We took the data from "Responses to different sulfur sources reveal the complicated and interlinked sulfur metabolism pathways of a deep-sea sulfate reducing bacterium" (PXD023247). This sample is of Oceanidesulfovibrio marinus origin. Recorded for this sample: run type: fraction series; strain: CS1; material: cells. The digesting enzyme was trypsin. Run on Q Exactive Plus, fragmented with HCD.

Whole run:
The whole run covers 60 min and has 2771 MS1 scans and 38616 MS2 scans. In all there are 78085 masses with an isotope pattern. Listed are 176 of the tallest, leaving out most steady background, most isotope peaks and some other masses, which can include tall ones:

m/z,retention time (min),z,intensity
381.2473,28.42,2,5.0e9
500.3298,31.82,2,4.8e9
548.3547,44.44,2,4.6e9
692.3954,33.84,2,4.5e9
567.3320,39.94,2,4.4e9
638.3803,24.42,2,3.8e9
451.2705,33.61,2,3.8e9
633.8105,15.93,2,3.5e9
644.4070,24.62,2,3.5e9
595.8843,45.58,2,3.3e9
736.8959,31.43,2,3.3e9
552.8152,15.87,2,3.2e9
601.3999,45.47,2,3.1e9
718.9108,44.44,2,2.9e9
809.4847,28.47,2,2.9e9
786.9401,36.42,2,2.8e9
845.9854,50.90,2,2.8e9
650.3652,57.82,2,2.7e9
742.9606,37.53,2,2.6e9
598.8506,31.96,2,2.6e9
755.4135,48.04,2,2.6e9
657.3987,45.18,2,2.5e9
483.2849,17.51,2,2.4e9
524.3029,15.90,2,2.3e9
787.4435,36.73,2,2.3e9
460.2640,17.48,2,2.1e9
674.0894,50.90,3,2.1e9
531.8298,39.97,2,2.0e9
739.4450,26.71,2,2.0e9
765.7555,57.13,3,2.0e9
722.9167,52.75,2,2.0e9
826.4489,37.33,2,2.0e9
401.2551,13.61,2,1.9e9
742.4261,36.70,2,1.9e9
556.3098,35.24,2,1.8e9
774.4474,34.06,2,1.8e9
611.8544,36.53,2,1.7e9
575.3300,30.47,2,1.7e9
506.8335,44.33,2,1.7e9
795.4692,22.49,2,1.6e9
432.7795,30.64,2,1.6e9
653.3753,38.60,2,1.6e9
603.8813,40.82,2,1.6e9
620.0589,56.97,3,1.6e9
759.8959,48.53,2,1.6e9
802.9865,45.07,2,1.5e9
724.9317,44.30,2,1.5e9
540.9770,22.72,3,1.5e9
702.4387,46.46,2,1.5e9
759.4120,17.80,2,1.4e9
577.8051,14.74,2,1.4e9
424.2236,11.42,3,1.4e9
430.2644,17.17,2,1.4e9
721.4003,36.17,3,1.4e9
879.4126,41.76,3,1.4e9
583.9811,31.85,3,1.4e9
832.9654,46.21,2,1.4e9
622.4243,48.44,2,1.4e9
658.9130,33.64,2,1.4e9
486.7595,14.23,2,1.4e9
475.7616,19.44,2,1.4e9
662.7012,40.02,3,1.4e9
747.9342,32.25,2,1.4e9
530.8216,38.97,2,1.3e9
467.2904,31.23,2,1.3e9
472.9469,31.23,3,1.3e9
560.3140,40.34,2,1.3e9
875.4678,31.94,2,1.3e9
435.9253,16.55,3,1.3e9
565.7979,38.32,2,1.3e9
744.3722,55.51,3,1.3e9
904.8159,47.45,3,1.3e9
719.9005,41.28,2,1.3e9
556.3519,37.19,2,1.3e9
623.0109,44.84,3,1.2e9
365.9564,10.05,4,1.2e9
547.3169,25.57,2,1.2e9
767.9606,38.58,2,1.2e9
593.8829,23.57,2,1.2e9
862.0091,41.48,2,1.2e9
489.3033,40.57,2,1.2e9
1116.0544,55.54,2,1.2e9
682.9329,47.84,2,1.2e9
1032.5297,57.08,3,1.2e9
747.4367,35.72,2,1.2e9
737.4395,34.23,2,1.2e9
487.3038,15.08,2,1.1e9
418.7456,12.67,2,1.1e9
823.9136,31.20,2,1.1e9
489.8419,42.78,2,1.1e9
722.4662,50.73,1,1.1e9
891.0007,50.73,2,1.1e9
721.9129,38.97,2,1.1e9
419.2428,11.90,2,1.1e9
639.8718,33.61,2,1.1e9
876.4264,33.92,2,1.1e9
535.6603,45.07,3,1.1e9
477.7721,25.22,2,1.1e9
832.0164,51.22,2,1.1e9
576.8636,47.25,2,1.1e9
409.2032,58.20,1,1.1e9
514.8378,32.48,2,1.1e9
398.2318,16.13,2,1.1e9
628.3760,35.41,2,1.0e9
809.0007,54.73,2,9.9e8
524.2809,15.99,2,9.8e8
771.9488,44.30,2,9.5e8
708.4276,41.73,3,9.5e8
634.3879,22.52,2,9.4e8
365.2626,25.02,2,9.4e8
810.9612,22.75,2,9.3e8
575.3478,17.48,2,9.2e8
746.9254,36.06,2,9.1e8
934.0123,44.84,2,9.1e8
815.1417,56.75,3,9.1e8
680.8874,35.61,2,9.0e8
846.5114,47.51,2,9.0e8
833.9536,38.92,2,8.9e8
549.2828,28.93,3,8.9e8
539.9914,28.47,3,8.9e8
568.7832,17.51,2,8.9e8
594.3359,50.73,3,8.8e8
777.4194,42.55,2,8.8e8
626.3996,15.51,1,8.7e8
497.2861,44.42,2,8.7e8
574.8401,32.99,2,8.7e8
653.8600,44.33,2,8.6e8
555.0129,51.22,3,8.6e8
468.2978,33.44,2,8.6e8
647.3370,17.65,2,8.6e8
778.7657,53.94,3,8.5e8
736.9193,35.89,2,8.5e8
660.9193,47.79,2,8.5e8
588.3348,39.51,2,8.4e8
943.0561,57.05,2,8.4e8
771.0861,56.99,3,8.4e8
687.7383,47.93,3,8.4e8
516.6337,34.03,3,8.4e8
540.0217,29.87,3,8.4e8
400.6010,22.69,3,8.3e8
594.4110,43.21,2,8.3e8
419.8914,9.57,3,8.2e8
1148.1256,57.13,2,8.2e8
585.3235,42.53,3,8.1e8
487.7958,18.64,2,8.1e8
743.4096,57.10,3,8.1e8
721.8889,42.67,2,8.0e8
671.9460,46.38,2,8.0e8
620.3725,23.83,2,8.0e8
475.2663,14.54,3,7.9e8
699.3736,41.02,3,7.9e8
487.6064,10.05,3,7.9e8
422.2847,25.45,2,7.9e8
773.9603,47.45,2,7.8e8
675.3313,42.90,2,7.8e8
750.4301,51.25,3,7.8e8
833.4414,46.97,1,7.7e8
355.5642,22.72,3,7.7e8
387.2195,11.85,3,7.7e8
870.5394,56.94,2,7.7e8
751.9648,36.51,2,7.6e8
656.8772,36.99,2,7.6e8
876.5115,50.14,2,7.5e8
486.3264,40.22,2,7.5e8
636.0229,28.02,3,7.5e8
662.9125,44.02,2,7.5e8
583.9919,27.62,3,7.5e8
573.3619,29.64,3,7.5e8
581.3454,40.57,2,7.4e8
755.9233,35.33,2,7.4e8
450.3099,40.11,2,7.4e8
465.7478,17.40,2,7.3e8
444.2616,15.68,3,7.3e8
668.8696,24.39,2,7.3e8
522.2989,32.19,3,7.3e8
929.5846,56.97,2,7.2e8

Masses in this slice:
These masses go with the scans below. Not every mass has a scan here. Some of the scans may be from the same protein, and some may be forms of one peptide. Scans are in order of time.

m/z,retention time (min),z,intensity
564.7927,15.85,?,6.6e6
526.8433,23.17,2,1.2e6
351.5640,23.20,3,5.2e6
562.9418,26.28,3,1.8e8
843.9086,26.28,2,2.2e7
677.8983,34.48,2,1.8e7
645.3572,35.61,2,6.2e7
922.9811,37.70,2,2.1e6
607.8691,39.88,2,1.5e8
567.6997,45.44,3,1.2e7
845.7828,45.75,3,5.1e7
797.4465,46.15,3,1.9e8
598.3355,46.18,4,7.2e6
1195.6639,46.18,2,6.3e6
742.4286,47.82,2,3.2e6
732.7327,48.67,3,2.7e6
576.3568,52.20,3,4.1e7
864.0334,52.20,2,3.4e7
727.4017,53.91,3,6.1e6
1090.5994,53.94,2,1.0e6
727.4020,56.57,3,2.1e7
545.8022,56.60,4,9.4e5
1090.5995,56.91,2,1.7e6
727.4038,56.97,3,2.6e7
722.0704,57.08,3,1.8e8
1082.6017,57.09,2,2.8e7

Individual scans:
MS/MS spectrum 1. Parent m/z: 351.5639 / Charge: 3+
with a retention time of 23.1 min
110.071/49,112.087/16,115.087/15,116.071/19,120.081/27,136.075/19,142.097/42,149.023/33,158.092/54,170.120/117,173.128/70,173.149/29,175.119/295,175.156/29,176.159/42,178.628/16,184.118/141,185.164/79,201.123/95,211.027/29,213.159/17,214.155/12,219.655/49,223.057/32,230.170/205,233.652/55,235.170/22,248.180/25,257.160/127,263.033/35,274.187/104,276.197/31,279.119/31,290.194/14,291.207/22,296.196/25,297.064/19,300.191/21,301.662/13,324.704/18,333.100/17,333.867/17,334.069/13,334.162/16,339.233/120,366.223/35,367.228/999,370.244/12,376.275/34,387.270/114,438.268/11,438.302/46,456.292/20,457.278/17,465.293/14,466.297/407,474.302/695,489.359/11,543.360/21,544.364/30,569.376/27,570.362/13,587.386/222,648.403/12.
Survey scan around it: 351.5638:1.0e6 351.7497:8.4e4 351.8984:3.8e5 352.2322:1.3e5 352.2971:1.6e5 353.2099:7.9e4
Ranked matches:
1. (tmt)-HVLSIVR: 99%
Ion assignments: 175.119 (y1), 274.187 (y2), 387.270 (y3), 474.302 (y4), 587.386 (y5), 367.228 (b1), 184.118 (b1++), 466.297 (b2), 233.652 (b2++), 290.194 (b3++), 158.092 (y1-NH3), 257.160 (y2-NH3), 370.244 (y3-NH3), 456.292 (y4-H2O), 457.278 (y4-NH3), 569.376 (y5-H2O), 570.362 (y5-NH3), 648.403 (b4-H2O), 324.704 (b4-H2O++), 339.233 (a1), 438.302 (a2), 173.128 (LS-CO internal), 185.164 (VL-CO internal), 201.123 (LS internal), 213.159 (VL internal), 300.191 (VLS internal), 110.071 (immonium H), 112.087 (immonium R-NH3), 230.170 (intact tag)

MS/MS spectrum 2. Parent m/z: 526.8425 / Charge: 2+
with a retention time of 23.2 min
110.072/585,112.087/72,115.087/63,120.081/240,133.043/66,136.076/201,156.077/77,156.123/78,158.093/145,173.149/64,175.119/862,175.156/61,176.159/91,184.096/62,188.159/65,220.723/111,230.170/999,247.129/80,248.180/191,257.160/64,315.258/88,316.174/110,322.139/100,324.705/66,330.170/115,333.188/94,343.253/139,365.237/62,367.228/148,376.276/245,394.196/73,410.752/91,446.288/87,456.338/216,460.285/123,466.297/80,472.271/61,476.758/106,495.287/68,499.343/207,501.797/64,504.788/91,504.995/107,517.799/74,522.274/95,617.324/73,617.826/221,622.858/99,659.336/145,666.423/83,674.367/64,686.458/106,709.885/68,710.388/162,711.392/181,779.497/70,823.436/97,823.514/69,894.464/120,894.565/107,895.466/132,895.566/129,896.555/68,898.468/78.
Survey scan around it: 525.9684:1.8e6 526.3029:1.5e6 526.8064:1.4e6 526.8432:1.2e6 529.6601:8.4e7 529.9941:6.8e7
The same neutral mass as scan 1, in a different charge state and at about the same time. The peaks in common include that scan's b1, b2 and y1.
Ranked matches:
1. (tmt)-HVLSIVR: 98%
Ion assignments: 175.119 (y1), 686.458 (y6), 367.228 (b1), 466.297 (b2), 779.497 (b5), 158.093 (y1-NH3), 257.160 (y2-NH3), 324.705 (b4-H2O++), 110.072 (immonium H), 112.087 (immonium R-NH3), 230.170 (intact tag)

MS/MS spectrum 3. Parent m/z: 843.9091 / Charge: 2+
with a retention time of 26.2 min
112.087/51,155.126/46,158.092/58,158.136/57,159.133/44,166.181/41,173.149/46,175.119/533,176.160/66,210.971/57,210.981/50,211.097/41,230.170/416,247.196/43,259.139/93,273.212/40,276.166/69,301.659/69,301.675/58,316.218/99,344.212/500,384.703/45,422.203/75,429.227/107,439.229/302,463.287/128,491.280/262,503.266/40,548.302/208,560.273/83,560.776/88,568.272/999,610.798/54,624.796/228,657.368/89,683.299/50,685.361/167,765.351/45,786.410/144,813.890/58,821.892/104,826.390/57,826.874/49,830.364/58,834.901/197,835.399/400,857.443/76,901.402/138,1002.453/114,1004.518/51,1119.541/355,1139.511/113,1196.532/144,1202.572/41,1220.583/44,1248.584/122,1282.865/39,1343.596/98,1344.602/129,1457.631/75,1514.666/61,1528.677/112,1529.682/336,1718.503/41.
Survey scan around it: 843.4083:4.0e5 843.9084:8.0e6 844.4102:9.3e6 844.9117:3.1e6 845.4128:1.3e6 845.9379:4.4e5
Ranked matches:
1. (tmt)-NFGHTAFDEYTR: 99%
Ion assignments: 175.119 (y1), 276.166 (y2), 439.229 (y3), 568.272 (y4), 683.299 (y5), 830.364 (y6), 901.402 (y7), 1002.453 (y8), 1139.511 (y9), 1196.532 (y10), 1343.596 (y11), 344.212 (b1), 491.280 (b2), 548.302 (b3), 685.361 (b4), 786.410 (b5), 857.443 (b6), 429.227 (b6++), 1004.518 (b7), 1119.541 (b8), 560.273 (b8++), 1248.584 (b9), 624.796 (b9++), 158.092 (y1-NH3), 259.139 (y2-NH3), 422.203 (y3-NH3), 316.218 (a1), 463.287 (a2), 657.368 (a4), 1220.583 (a9), 834.901 (prec-H2O++), 835.399 (prec-NH3++), 112.087 (immonium R-NH3), 230.170 (intact tag), 560.776 (b8++ iso1), 1344.602 (y11 iso1)

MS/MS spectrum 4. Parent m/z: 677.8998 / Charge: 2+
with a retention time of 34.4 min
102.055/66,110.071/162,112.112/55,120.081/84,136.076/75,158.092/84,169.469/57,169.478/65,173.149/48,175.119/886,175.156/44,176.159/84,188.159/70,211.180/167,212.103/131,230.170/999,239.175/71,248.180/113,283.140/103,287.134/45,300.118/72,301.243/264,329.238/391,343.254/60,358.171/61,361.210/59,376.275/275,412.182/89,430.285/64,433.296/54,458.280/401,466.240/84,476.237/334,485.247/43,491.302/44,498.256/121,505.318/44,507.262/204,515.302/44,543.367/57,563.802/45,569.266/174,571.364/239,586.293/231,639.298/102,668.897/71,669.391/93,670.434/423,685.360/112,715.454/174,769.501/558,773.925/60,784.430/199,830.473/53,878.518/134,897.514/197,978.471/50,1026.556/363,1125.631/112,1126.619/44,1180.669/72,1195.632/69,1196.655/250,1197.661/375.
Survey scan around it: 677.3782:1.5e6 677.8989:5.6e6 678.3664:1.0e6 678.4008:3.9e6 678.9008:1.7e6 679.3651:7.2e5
Ranked matches:
1. (tmt)-VEIVVPNAER: 99%
Ion assignments: 175.119 (y1), 586.293 (y5), 685.360 (y6), 784.430 (y7), 897.514 (y8), 1026.556 (y9), 329.238 (b1), 458.280 (b2), 571.364 (b3), 670.434 (b4), 769.501 (b5), 1180.669 (b9), 158.092 (y1-NH3), 287.134 (y2-NH3), 358.171 (y3-NH3), 569.266 (y5-NH3), 301.243 (a1), 430.285 (a2), 543.367 (a3), 668.897 (prec-H2O++), 212.103 (PN internal), 283.140 (PNA internal), 412.182 (PNAE internal), 102.055 (immonium E), 230.170 (intact tag)

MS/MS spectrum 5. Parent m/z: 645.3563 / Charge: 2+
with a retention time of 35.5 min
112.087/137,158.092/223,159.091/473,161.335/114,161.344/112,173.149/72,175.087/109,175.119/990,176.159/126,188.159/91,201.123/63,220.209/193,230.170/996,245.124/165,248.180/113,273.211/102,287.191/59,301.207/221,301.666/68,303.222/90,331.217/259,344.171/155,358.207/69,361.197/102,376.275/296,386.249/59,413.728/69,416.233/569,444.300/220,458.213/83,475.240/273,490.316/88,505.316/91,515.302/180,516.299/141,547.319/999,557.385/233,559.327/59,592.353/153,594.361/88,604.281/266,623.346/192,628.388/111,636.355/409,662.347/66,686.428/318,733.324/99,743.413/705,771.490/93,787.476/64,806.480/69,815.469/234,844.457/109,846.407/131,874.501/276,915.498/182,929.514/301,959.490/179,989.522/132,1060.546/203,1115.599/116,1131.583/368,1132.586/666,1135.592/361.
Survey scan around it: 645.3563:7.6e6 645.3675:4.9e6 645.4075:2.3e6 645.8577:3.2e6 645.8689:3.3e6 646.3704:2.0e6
Ranked matches:
1. (tmt)-TLLEENWR: 99%
Ion assignments: 175.119 (y1), 361.197 (y2), 475.240 (y3), 604.281 (y4), 733.324 (y5), 846.407 (y6), 959.490 (y7), 331.217 (b1), 444.300 (b2), 557.385 (b3), 686.428 (b4), 815.469 (b5), 929.514 (b6), 1115.599 (b7), 158.092 (y1-NH3), 344.171 (y2-NH3), 458.213 (y3-NH3), 303.222 (a1), 787.476 (a5), 636.355 (prec-H2O++), 112.087 (immonium R-NH3), 159.091 (immonium W), 230.170 (intact tag)

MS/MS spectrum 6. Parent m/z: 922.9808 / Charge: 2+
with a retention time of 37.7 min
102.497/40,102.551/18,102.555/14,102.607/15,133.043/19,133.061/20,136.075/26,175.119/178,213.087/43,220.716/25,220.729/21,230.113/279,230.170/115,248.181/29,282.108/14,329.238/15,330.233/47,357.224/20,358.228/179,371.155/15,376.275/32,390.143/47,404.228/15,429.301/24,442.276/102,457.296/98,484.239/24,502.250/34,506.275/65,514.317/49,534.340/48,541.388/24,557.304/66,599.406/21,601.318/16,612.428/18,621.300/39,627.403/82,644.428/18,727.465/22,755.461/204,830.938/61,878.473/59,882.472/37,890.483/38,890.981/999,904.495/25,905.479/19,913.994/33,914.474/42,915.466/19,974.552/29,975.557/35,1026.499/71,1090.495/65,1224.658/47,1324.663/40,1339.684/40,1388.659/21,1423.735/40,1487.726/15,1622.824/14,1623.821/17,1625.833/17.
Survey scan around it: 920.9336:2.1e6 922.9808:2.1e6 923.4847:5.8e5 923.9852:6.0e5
Ranked matches:
1. (tmt)-QVGLQPAWDDM(ox)AIR: 99%
Ion assignments: 175.119 (y1), 506.275 (y4), 621.300 (y5), 1090.495 (y9), 1388.659 (y12), 1487.726 (y13), 358.228 (b1), 457.296 (b2), 514.317 (b3), 627.403 (b4), 755.461 (b5), 1224.658 (b9), 1339.684 (b10), 442.276 (y4-CH4SO), 557.304 (y5-CH4SO), 1026.499 (y9-CH4SO), 1324.663 (y12-CH4SO), 1423.735 (y13-CH4SO), 330.233 (a1), 429.301 (a2), 599.406 (a4), 727.465 (a5), 890.981 (prec-CH4SO++), 230.170 (intact tag)

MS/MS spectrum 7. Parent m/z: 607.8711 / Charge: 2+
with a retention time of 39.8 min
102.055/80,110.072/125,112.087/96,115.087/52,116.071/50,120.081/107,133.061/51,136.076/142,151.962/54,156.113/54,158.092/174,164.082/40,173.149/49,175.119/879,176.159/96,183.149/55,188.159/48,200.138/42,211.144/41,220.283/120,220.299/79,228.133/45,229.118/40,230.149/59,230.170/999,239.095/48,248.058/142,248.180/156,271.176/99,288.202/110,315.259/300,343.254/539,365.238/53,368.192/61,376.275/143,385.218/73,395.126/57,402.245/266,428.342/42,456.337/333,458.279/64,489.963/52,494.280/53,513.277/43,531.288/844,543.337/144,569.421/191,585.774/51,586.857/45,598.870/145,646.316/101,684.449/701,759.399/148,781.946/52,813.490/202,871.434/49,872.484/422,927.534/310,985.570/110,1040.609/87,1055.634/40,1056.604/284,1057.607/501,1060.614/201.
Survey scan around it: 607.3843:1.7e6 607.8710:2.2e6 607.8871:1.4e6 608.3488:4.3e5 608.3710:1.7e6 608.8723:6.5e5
Ranked matches:
1. (tmt)-ILLDENLR: 99%
Ion assignments: 175.119 (y1), 288.202 (y2), 402.245 (y3), 531.288 (y4), 646.316 (y5), 759.399 (y6), 872.484 (y7), 343.254 (b1), 456.337 (b2), 569.421 (b3), 684.449 (b4), 813.490 (b5), 927.534 (b6), 1040.609 (b7), 158.092 (y1-NH3), 271.176 (y2-NH3), 385.218 (y3-NH3), 513.277 (y4-H2O), 315.259 (a1), 428.342 (a2), 200.138 (NL-CO internal), 228.133 (NL internal), 229.118 (LD internal), 102.055 (immonium E), 112.087 (immonium R-NH3), 230.170 (intact tag)

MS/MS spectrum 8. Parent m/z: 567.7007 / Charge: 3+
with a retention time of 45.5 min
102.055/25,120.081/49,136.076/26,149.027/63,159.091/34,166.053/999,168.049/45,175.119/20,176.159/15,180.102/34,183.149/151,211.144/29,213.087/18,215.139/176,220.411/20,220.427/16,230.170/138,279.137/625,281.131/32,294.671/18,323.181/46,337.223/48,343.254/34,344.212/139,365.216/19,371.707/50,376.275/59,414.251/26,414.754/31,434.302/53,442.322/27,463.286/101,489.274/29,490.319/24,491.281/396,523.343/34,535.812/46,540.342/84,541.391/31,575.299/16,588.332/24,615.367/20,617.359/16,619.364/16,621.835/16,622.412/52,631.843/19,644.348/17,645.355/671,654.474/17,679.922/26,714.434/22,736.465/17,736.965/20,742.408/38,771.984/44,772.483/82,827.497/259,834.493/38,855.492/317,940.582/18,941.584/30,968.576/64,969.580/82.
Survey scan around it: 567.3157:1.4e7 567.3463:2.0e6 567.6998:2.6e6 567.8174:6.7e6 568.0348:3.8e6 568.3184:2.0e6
Ranked matches:
1. (tmt)-LVVLGRPDVFK(tmt): 90%
Ion assignments: 376.275 (y1), 523.343 (y2), 622.412 (y3), 834.493 (y5), 679.922 (y10++), 343.254 (b1), 442.322 (b2), 541.391 (b3), 654.474 (b4), 434.302 (b6++), 540.342 (b8++), 120.081 (immonium F), 230.170 (intact tag)

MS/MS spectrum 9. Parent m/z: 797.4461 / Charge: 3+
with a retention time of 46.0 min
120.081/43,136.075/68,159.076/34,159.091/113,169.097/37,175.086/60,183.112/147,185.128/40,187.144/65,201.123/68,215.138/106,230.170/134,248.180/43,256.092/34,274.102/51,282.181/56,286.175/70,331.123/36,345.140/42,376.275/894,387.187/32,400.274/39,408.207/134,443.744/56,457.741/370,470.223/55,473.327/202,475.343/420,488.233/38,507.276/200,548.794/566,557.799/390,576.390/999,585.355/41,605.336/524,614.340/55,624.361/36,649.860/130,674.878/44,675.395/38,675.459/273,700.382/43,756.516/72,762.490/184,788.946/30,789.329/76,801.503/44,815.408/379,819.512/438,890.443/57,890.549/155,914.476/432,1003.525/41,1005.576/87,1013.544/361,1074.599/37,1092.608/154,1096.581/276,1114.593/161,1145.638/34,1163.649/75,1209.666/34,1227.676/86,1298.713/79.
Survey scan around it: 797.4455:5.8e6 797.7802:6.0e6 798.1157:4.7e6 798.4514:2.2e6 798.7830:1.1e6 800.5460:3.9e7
Ranked matches:
1. (tmt)-GLGQDDVVTLASDAGSVTVK(tmt): 99%
Ion assignments: 376.275 (y1), 475.343 (y2), 576.390 (y3), 675.459 (y4), 762.490 (y5), 819.512 (y6), 890.549 (y7), 1005.576 (y8), 1092.608 (y9), 1163.649 (y10), 400.274 (b2), 585.355 (b4), 700.382 (b5), 815.408 (b6), 914.476 (b7), 1013.544 (b8), 1114.593 (b9), 1227.676 (b10), 1298.713 (b11), 801.503 (y6-H2O), 1074.599 (y9-H2O), 1145.638 (y10-H2O), 1096.581 (b9-H2O), 1209.666 (b10-H2O), 159.076 (AS internal), 183.112 (VT-H2O internal), 185.128 (LA internal), 187.144 (TL-CO internal), 201.123 (VT internal), 215.138 (TL internal), 256.092 (ASD-H2O internal), 274.102 (ASD internal), 286.175 (TLA internal), 331.123 (SDAG internal), 345.140 (ASDA internal), 387.187 (LASD internal), 230.170 (intact tag)

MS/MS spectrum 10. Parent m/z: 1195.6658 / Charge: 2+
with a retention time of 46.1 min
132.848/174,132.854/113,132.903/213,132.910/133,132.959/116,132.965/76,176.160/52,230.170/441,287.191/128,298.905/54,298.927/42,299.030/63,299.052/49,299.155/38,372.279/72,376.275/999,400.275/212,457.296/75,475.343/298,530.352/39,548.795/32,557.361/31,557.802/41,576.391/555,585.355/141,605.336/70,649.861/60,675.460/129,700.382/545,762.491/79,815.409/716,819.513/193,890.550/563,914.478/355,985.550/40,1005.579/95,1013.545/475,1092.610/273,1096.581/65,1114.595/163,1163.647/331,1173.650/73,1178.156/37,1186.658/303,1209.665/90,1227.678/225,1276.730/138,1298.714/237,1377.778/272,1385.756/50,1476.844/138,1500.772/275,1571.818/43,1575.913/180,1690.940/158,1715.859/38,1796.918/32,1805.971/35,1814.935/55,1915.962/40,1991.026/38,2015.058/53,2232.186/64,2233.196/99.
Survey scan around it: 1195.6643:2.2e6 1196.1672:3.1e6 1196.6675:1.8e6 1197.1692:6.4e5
Same neutral mass as scan 9, in a different charge state and at about the same time. Recurring here: scan 9's y3, y4, y5, y6, y7, y8, y9 and y10.
Ranked matches:
1. (tmt)-GLGQDDVVTLASDAGSVTVK(tmt): 99%
Ion assignments: 376.275 (y1), 475.343 (y2), 576.391 (y3), 675.460 (y4), 762.491 (y5), 819.513 (y6), 890.550 (y7), 1005.579 (y8), 1092.610 (y9), 1163.647 (y10), 1276.730 (y11), 1377.778 (y12), 1476.844 (y13), 1575.913 (y14), 1690.940 (y15), 1805.971 (y16), 287.191 (b1), 400.275 (b2), 457.296 (b3), 585.355 (b4), 700.382 (b5), 815.409 (b6), 914.478 (b7), 1013.545 (b8), 1114.595 (b9), 1227.678 (b10), 1298.714 (b11), 1385.756 (b12), 1500.772 (b13), 1571.818 (b14), 1715.859 (b16), 1814.935 (b17), 1915.962 (b18), 2015.058 (b19), 1096.581 (b9-H2O), 1209.665 (b10-H2O), 1796.918 (b17-H2O), 372.279 (a2), 557.361 (a4), 985.550 (a8), 1186.658 (prec-H2O++), 230.170 (intact tag)

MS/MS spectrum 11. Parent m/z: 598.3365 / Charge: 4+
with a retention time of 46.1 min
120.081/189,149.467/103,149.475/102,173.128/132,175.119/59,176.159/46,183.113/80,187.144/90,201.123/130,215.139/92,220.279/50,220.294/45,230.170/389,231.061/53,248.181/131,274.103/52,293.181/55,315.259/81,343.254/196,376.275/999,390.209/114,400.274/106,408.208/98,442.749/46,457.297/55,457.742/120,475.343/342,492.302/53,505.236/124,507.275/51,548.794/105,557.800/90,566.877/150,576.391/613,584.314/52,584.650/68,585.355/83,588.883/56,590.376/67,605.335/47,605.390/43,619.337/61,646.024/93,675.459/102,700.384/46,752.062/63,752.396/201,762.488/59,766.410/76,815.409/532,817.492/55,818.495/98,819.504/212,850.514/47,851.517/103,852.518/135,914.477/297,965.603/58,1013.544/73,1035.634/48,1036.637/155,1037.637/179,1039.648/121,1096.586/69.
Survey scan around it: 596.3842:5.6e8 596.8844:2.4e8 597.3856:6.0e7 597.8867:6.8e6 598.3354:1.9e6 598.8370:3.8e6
Same neutral mass as scan 10, at another charge and at about the same time. The peaks in common include that scan's b7, b8, y1, y2, y3, y4, y5 and y6.
Ranked matches:
1. (tmt)-GLGQDDVVTLASDAGSVTVK(tmt): 99%
Ion assignments: 376.275 (y1), 475.343 (y2), 576.391 (y3), 675.459 (y4), 762.488 (y5), 819.504 (y6), 400.274 (b2), 457.297 (b3), 585.355 (b4), 700.384 (b5), 815.409 (b6), 914.477 (b7), 1013.544 (b8), 1096.586 (b9-H2O), 173.128 (VT-CO internal), 183.113 (VT-H2O internal), 187.144 (TL-CO internal), 201.123 (VT internal), 215.139 (TL internal), 231.061 (DD internal), 274.103 (ASD internal), 230.170 (intact tag)

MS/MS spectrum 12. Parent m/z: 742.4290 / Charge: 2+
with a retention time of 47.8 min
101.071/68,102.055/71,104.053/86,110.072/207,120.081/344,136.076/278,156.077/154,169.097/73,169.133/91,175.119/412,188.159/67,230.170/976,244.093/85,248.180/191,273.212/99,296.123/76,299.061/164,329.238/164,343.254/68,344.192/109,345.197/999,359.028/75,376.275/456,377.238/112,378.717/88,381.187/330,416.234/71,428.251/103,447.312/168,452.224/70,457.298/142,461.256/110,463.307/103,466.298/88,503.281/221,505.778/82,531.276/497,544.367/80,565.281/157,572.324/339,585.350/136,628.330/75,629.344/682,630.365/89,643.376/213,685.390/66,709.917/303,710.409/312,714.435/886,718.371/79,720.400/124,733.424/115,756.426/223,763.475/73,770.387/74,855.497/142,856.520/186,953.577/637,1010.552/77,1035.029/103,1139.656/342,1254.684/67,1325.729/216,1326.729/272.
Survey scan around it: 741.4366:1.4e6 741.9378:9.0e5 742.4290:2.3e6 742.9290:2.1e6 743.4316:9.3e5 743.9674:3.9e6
Ranked matches:
1. (tmt)-DWPPTIALSVR: 80%
2. anything else: 20%
Ion assignments: 175.119 (y1), 856.520 (y8), 953.577 (y9), 1139.656 (y10), 345.197 (b1), 531.276 (b2), 628.330 (b3), 1010.552 (b7), 344.192 (y3-NH3), 503.281 (a2), 733.424 (prec-H2O++), 230.170 (intact tag)

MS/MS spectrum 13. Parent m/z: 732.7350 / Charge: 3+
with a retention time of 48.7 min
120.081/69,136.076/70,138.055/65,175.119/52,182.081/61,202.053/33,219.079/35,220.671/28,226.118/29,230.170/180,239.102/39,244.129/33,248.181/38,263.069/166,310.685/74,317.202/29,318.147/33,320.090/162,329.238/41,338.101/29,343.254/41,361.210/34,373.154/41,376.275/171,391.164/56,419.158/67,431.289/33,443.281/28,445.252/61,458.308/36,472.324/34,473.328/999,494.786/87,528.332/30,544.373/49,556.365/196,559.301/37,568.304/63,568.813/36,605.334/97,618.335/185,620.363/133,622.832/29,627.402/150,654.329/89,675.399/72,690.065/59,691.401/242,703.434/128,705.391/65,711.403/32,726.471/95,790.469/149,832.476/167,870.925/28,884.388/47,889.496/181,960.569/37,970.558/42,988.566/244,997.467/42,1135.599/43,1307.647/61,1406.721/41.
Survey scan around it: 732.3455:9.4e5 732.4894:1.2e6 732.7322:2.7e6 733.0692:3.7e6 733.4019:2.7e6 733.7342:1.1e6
Ranked matches:
1. (tmt)-VNIFEGVM(ox)DGVVAM(ox)PK(tmt): 99%
Ion assignments: 376.275 (y1), 473.328 (y2), 620.363 (y3), 310.685 (y3++), 691.401 (y4), 790.469 (y5), 329.238 (b1), 443.281 (b2), 556.365 (b3), 703.434 (b4), 832.476 (b5), 889.496 (b6), 988.566 (b7), 1135.599 (b8), 1307.647 (b10), 1406.721 (b11), 627.402 (y4-CH4SO), 726.471 (y5-CH4SO), 970.558 (b7-H2O), 960.569 (a7), 711.403 (prec-CH4SO+++), 219.079 (AM(ox) internal), 263.069 (M(ox)D internal), 318.147 (VAM(ox) internal), 320.090 (M(ox)DG internal), 419.158 (GVM(ox)D internal), 120.081 (immonium F), 230.170 (intact tag)

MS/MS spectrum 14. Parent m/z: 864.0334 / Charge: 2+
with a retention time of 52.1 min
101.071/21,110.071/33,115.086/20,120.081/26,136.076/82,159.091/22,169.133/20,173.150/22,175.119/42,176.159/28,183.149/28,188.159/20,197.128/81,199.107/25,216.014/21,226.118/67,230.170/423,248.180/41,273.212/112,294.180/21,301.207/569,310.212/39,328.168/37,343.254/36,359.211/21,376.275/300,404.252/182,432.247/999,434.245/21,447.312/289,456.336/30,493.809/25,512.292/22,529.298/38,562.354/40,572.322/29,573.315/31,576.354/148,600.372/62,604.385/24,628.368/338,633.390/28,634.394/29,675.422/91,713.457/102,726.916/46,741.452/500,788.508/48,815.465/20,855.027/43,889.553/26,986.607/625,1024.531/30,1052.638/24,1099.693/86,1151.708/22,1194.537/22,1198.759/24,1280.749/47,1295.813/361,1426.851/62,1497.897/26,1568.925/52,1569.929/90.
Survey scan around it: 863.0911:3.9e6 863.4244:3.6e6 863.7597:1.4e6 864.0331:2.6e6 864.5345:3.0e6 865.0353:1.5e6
Ranked matches:
1. (tmt)-AMPVIPTLVEAK(tmt): 99%
Ion assignments: 376.275 (y1), 447.312 (y2), 576.354 (y3), 675.422 (y4), 788.508 (y5), 889.553 (y6), 986.607 (y7), 493.809 (y7++), 1099.693 (y8), 1198.759 (y9), 1295.813 (y10), 1426.851 (y11), 301.207 (b1), 432.247 (b2), 529.298 (b3), 628.368 (b4), 741.452 (b5), 1052.638 (b8), 1151.708 (b9), 1280.749 (b10), 273.212 (a1), 404.252 (a2), 600.372 (a4), 713.457 (a5), 855.027 (prec-H2O++), 169.133 (PV-CO internal), 197.128 (PV internal), 199.107 (PT internal), 310.212 (PVI internal), 328.168 (MPV internal), 230.170 (intact tag)

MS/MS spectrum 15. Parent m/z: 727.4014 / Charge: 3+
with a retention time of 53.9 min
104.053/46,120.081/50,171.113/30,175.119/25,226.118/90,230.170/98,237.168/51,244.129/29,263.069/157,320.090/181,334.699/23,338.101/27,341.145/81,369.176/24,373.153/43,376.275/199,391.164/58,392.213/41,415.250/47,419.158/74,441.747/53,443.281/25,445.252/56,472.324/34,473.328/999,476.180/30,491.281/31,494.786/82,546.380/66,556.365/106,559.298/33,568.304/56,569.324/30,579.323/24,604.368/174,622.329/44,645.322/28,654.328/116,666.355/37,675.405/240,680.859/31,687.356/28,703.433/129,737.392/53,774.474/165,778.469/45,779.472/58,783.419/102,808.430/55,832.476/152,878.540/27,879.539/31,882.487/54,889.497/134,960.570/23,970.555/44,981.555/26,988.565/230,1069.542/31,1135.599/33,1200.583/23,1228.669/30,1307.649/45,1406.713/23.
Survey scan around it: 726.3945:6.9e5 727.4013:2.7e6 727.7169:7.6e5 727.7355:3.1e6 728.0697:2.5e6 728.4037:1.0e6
Against scan 13, this peptide measures about 16.00 Da lighter. Shared peaks include scan 13's b5, b6, b7, b8, b10, b11, y1 and y2. Moved by the same mass: that scan's y3 to 604.368, y4 to 675.405, y5 to 774.474.
Ranked matches:
1. (tmt)-VNIFEGVM(ox)DGVVAMPK(tmt): 99%
Ion assignments: 376.275 (y1), 473.328 (y2), 237.168 (y2++), 604.368 (y3), 675.405 (y4), 774.474 (y5), 443.281 (b2), 556.365 (b3), 703.433 (b4), 832.476 (b5), 889.497 (b6), 988.565 (b7), 1135.599 (b8), 1307.649 (b10), 1406.713 (b11), 970.555 (b7-H2O), 960.570 (a7), 171.113 (VA internal), 263.069 (M(ox)D internal), 320.090 (M(ox)DG internal), 419.158 (GVM(ox)D internal), 104.053 (immonium M), 120.081 (immonium F), 230.170 (intact tag)

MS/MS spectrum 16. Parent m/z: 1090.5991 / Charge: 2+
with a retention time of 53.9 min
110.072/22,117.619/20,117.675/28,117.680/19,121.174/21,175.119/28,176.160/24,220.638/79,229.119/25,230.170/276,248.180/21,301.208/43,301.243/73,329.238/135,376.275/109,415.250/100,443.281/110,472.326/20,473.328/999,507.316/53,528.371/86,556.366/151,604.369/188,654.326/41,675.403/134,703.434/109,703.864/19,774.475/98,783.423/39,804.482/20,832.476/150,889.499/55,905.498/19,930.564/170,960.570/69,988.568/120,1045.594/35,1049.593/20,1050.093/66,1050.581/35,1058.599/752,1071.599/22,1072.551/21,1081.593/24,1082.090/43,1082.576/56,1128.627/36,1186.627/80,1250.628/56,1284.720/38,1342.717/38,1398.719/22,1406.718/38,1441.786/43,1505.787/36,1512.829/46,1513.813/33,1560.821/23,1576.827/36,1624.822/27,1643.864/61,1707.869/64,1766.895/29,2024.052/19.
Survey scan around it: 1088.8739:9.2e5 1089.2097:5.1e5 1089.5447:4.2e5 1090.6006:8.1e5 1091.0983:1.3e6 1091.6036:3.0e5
The same neutral mass as scan 15, at another charge and at about the same time. Shared peaks include that scan's b6, b7, b11, y1, y2, y3, y4 and y5.
Ranked matches:
1. (tmt)-VNIFEGVM(ox)DGVVAMPK(tmt): 99%
Ion assignments: 376.275 (y1), 473.328 (y2), 604.369 (y3), 675.403 (y4), 774.475 (y5), 930.564 (y7), 1045.594 (y8), 1624.822 (y13), 329.238 (b1), 443.281 (b2), 556.366 (b3), 703.434 (b4), 832.476 (b5), 889.499 (b6), 988.568 (b7), 1250.628 (b9), 1406.718 (b11), 1505.787 (b12), 1576.827 (b13), 1707.869 (b14), 1128.627 (y9-CH4SO), 1284.720 (y11-CH4SO), 1560.821 (y13-CH4SO), 1071.599 (b8-CH4SO), 1186.627 (b9-CH4SO), 1342.717 (b11-CH4SO), 1441.786 (b12-CH4SO), 1512.829 (b13-CH4SO), 1643.864 (b14-CH4SO), 301.243 (a1), 528.371 (a3), 804.482 (a5), 960.570 (a7), 1058.599 (prec-CH4SO++), 1081.593 (prec-H2O++), 1082.090 (prec-NH3++), 230.170 (intact tag)

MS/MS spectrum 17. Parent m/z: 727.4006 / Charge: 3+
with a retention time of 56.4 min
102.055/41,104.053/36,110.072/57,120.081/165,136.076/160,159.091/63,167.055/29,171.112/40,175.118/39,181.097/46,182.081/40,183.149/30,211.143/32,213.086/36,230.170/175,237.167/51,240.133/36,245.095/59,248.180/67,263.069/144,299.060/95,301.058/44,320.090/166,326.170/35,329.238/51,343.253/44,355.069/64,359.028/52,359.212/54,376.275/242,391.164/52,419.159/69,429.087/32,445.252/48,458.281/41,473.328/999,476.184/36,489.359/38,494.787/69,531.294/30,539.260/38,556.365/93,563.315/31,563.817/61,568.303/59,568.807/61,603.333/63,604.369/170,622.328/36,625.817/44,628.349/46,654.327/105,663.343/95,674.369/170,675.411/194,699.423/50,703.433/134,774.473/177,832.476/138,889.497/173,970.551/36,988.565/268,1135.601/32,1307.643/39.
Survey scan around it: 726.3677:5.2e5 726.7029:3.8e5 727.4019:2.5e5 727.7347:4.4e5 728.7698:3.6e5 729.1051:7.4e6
Same precursor as scan 15, but 3 min later. The peaks in common include that scan's b8, b10, y1, y2, y2++, y3, y4 and y5.
Ranked matches:
1. (tmt)-VNIFEGVM(ox)DGVVAMPK(tmt): 99%
Ion assignments: 376.275 (y1), 473.328 (y2), 237.167 (y2++), 604.369 (y3), 675.411 (y4), 774.473 (y5), 329.238 (b1), 556.365 (b3), 703.433 (b4), 832.476 (b5), 889.497 (b6), 988.565 (b7), 1135.601 (b8), 1307.643 (b10), 970.551 (b7-H2O), 171.112 (VA internal), 263.069 (M(ox)D internal), 320.090 (M(ox)DG internal), 419.159 (GVM(ox)D internal), 102.055 (immonium E), 104.053 (immonium M), 120.081 (immonium F), 230.170 (intact tag)

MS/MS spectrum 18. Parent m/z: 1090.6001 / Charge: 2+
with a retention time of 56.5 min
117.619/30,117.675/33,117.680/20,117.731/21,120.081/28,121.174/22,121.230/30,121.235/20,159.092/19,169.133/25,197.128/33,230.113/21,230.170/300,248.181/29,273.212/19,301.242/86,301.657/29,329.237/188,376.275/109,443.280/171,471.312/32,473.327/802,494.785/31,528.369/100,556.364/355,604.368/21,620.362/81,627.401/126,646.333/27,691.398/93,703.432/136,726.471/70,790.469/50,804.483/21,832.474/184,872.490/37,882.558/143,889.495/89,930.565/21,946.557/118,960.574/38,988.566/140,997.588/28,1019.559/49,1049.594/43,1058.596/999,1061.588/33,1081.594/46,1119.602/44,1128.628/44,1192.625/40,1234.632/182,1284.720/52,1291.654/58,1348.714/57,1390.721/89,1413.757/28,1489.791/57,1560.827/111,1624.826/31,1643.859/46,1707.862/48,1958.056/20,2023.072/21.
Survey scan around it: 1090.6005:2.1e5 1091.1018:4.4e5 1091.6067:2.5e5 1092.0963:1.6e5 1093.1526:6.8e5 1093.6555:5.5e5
Same precursor as scan 16, but 3 min later. A modification may sit on another residue here, which would move the fragments between the two sites. Shared peaks include scan 16's b4, b5, b6, b7, b14, y1, y2 and y13.
Ranked matches:
1. (tmt)-VNIFEGVMDGVVAM(ox)PK(tmt): 99%
Ion assignments: 376.275 (y1), 473.327 (y2), 620.362 (y3), 691.398 (y4), 790.469 (y5), 946.557 (y7), 1061.588 (y8), 1192.625 (y9), 1348.714 (y11), 1624.826 (y13), 329.237 (b1), 443.280 (b2), 556.364 (b3), 703.432 (b4), 832.474 (b5), 889.495 (b6), 988.566 (b7), 1119.602 (b8), 1234.632 (b9), 1291.654 (b10), 1390.721 (b11), 1489.791 (b12), 1560.827 (b13), 1707.862 (b14), 627.401 (y4-CH4SO), 726.471 (y5-CH4SO), 882.558 (y7-CH4SO), 997.588 (y8-CH4SO), 1128.628 (y9-CH4SO), 1284.720 (y11-CH4SO), 1413.757 (y12-CH4SO), 1643.859 (b14-CH4SO), 301.242 (a1), 528.369 (a3), 804.483 (a5), 960.574 (a7), 1058.596 (prec-CH4SO++), 1081.594 (prec-H2O++), 120.081 (immonium F), 230.170 (intact tag)

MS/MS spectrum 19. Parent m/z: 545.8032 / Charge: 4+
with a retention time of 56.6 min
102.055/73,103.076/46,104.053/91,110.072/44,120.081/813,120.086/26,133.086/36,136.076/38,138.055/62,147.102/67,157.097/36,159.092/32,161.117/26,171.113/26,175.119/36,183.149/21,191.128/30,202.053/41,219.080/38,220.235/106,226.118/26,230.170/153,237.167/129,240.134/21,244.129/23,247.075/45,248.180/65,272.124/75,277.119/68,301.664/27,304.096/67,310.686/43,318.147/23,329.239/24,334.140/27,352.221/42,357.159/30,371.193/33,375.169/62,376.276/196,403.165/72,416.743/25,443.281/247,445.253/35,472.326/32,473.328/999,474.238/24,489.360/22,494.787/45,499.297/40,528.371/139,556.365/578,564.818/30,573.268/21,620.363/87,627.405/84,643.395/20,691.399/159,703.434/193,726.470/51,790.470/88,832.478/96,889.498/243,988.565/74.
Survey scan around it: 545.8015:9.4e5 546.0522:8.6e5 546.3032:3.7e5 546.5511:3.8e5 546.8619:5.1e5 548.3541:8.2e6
Same neutral mass as scan 16, in a different charge state, but 3 min later. A modification may sit on another residue here, which would move the fragments between the two sites. Recurring here: that scan's b2, b3, b4, b5, b6, b7, y1 and y2.
Ranked matches:
1. (tmt)-VNIFEGVMDGVVAM(ox)PK(tmt): 99%
Ion assignments: 376.276 (y1), 473.328 (y2), 237.167 (y2++), 620.363 (y3), 310.686 (y3++), 691.399 (y4), 790.470 (y5), 329.239 (b1), 443.281 (b2), 556.365 (b3), 703.434 (b4), 832.478 (b5), 889.498 (b6), 988.565 (b7), 627.405 (y4-CH4SO), 726.470 (y5-CH4SO), 528.371 (a3), 157.097 (GV internal), 171.113 (VA internal), 219.080 (AM(ox) internal), 247.075 (MD internal), 272.124 (DGV internal), 277.119 (FE internal), 304.096 (MDG internal), 318.147 (VAM(ox) internal), 334.140 (FEG internal), 371.193 (DGVV internal), 403.165 (GVMD internal), 102.055 (immonium E), 104.053 (immonium M), 120.081 (immonium F), 230.170 (intact tag)

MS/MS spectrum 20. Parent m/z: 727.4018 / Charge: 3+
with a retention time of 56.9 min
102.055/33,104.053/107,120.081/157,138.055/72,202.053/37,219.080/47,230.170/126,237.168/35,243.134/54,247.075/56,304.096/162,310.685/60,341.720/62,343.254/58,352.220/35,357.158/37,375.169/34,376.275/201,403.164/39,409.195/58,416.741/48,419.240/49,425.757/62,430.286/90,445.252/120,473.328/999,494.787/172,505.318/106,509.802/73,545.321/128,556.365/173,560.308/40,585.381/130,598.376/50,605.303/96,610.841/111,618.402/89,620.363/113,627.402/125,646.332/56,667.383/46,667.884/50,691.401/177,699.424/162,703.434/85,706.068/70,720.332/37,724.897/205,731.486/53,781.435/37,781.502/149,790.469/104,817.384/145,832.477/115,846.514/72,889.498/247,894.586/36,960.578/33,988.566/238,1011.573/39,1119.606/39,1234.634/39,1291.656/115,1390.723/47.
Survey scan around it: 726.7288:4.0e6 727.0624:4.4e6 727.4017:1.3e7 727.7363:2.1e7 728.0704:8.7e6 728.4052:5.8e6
Same neutral mass as scan 16, at another charge, but 3 min later. A modification may sit on another residue here, which would move the fragments between the two sites. The peaks in common include scan 16's b3, b4, b5, b6, b7, y1 and y2.
Ranked matches:
1. (tmt)-VNIFEGVMDGVVAM(ox)PK(tmt): 99%
Ion assignments: 376.275 (y1), 473.328 (y2), 237.168 (y2++), 620.363 (y3), 310.685 (y3++), 691.401 (y4), 790.469 (y5), 556.365 (b3), 703.434 (b4), 832.477 (b5), 889.498 (b6), 988.566 (b7), 1119.606 (b8), 1234.634 (b9), 1291.656 (b10), 1390.723 (b11), 627.402 (y4-CH4SO), 960.578 (a7), 706.068 (prec-CH4SO+++), 219.080 (AM(ox) internal), 247.075 (MD internal), 304.096 (MDG internal), 403.164 (GVMD internal), 102.055 (immonium E), 104.053 (immonium M), 120.081 (immonium F), 230.170 (intact tag)

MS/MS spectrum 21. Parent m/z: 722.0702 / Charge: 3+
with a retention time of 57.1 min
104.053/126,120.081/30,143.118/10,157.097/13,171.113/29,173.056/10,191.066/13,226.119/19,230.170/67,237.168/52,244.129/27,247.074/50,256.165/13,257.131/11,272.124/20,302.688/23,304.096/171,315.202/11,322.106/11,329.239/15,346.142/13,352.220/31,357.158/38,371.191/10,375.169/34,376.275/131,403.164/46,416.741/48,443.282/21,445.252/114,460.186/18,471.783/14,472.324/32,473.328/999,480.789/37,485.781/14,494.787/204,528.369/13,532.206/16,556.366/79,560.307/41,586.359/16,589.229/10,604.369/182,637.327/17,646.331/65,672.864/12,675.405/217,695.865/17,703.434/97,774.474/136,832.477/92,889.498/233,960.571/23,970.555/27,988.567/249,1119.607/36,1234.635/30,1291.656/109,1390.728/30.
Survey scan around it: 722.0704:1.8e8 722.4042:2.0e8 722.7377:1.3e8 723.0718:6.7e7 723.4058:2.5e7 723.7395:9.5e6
Against scan 17, the neutral mass is about 15.99 Da lighter. Shared peaks include scan 17's b6, b7, y1, y2, y2++, y3, y4 and y5. Moved by the same mass: scan 17's b8 to 1119.607, b10 to 1291.656.
Ranked matches:
1. (tmt)-VNIFEGVMDGVVAMPK(tmt): 99%
Ion assignments: 376.275 (y1), 473.328 (y2), 237.168 (y2++), 604.369 (y3), 302.688 (y3++), 675.405 (y4), 774.474 (y5), 329.239 (b1), 443.282 (b2), 556.366 (b3), 703.434 (b4), 832.477 (b5), 889.498 (b6), 988.567 (b7), 1119.607 (b8), 1234.635 (b9), 1291.656 (b10), 1390.728 (b11), 586.359 (y3-H2O), 970.555 (b7-H2O), 528.369 (a3), 960.571 (a7), 143.118 (VA-CO internal), 157.097 (GV internal), 171.113 (VA internal), 173.056 (DG internal), 247.074 (MD internal), 256.165 (GVV internal), 272.124 (DGV internal), 304.096 (MDG internal), 346.142 (VMD internal), 371.191 (DGVV internal), 403.164 (GVMD internal), 104.053 (immonium M), 120.081 (immonium F), 230.170 (intact tag)

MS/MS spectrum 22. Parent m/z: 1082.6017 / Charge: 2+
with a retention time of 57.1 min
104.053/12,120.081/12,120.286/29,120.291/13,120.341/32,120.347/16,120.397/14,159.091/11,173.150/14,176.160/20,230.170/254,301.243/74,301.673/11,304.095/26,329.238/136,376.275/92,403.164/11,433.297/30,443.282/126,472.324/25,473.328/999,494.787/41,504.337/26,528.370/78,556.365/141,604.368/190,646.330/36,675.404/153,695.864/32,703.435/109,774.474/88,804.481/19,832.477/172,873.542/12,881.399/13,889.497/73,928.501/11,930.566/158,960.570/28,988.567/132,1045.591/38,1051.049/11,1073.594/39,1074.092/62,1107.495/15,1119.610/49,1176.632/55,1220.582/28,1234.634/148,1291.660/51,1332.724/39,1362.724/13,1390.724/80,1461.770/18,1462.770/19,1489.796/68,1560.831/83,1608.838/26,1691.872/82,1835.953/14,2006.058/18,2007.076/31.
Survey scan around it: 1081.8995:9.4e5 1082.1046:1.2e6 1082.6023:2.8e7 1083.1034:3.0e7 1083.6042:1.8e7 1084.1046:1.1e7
Same neutral mass as scan 21, at another charge and at about the same time. Shared peaks include that scan's b9, b10, b11, y1, y2, y3, y4 and y5.
Ranked matches:
1. (tmt)-VNIFEGVMDGVVAMPK(tmt): 99%
Ion assignments: 376.275 (y1), 473.328 (y2), 604.368 (y3), 675.404 (y4), 774.474 (y5), 873.542 (y6), 930.566 (y7), 1045.591 (y8), 1176.632 (y9), 1332.724 (y11), 1461.770 (y12), 1608.838 (y13), 1835.953 (y15), 329.238 (b1), 443.282 (b2), 556.365 (b3), 703.435 (b4), 832.477 (b5), 889.497 (b6), 988.567 (b7), 1119.610 (b8), 1234.634 (b9), 1291.660 (b10), 1390.724 (b11), 1489.796 (b12), 1560.831 (b13), 1691.872 (b14), 301.243 (a1), 528.370 (a3), 804.481 (a5), 960.570 (a7), 1362.724 (a11), 1073.594 (prec-H2O++), 1074.092 (prec-NH3++), 304.095 (MDG internal), 403.164 (GVMD internal), 104.053 (immonium M), 120.081 (immonium F), 230.170 (intact tag), 1462.770 (y12 iso1)

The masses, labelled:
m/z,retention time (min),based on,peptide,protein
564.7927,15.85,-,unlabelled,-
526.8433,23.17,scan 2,(tmt)-HVLSIVR,Trk system potassium uptake protein TrkA (A0ABX6NCG1)
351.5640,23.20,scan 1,(tmt)-HVLSIVR,Trk system potassium uptake protein TrkA (A0ABX6NCG1)
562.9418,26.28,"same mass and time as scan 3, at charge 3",(tmt)-NFGHTAFDEYTR,Molybdopterin oxidoreductase (A0A6P1ZMU5)
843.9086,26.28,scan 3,(tmt)-NFGHTAFDEYTR,Molybdopterin oxidoreductase (A0A6P1ZMU5)
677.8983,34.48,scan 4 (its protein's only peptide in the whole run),(tmt)-VEIVVPNAER,Efflux transporter periplasmic adaptor subunit (A0A6P1ZD36) (rests on one peptide)
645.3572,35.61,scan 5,(tmt)-TLLEENWR,Uncharacterized protein (A0ABX6NKQ1)
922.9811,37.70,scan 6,(tmt)-QVGLQPAWDDM(ox)AIR,Uncharacterized protein (A0ABX6NKQ1)
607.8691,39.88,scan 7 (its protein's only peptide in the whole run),(tmt)-ILLDENLR,PilZ domain-containing protein (A0A6P1ZFC4) (rests on one peptide)
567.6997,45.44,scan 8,(tmt)-LVVLGRPDVFK(tmt),Trk system potassium uptake protein TrkA (A0ABX6NCG1)
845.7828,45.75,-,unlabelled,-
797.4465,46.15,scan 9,(tmt)-GLGQDDVVTLASDAGSVTVK(tmt),Molybdopterin oxidoreductase (A0A6P1ZMU5)
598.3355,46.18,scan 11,(tmt)-GLGQDDVVTLASDAGSVTVK(tmt),Molybdopterin oxidoreductase (A0A6P1ZMU5)
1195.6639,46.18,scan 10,(tmt)-GLGQDDVVTLASDAGSVTVK(tmt),Molybdopterin oxidoreductase (A0A6P1ZMU5)
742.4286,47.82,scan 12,(tmt)-DWPPTIALSVR (uncertain),"Trk system potassium uptake protein TrkA (A0ABX6NCG1), if the peptide is right"
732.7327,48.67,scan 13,(tmt)-VNIFEGVM(ox)DGVVAM(ox)PK(tmt),Molybdopterin oxidoreductase (A0A6P1ZMU5)
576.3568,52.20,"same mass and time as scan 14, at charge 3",(tmt)-AMPVIPTLVEAK(tmt),Molybdopterin oxidoreductase (A0A6P1ZMU5)
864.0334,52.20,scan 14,(tmt)-AMPVIPTLVEAK(tmt),Molybdopterin oxidoreductase (A0A6P1ZMU5)
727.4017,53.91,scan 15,(tmt)-VNIFEGVM(ox)DGVVAMPK(tmt),Molybdopterin oxidoreductase (A0A6P1ZMU5)
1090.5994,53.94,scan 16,(tmt)-VNIFEGVM(ox)DGVVAMPK(tmt),Molybdopterin oxidoreductase (A0A6P1ZMU5)
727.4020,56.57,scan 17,(tmt)-VNIFEGVM(ox)DGVVAMPK(tmt),Molybdopterin oxidoreductase (A0A6P1ZMU5)
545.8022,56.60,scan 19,(tmt)-VNIFEGVMDGVVAM(ox)PK(tmt),Molybdopterin oxidoreductase (A0A6P1ZMU5)
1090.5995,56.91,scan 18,(tmt)-VNIFEGVMDGVVAM(ox)PK(tmt),Molybdopterin oxidoreductase (A0A6P1ZMU5)
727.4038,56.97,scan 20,(tmt)-VNIFEGVMDGVVAM(ox)PK(tmt),Molybdopterin oxidoreductase (A0A6P1ZMU5)
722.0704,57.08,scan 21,(tmt)-VNIFEGVMDGVVAMPK(tmt),Molybdopterin oxidoreductase (A0A6P1ZMU5)
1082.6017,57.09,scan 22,(tmt)-VNIFEGVMDGVVAMPK(tmt),Molybdopterin oxidoreductase (A0A6P1ZMU5)

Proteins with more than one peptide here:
- Scans 1, 2 and 8: 2 peptides of Trk system potassium uptake protein TrkA (E8L03_00210, A0ABX6NCG1). These scans cover residues 112-118 and 215-225 of its 490 residues. Scan 12 may belong here too.
- Scans 3, 9, 10, 11, 13, 14, 15, 16, 17, 18, 19, 20, 21 and 22: 4 peptides of Molybdopterin oxidoreductase (DQK91_01690, A0A6P1ZMU5). These scans cover residues 465-476 and 600-647 of its 680 residues.
- Scans 5 and 6: 2 peptides of Uncharacterized protein (E8L03_06230, A0ABX6NKQ1). These scans cover residues 199-206 and 355-368 of its 390 residues.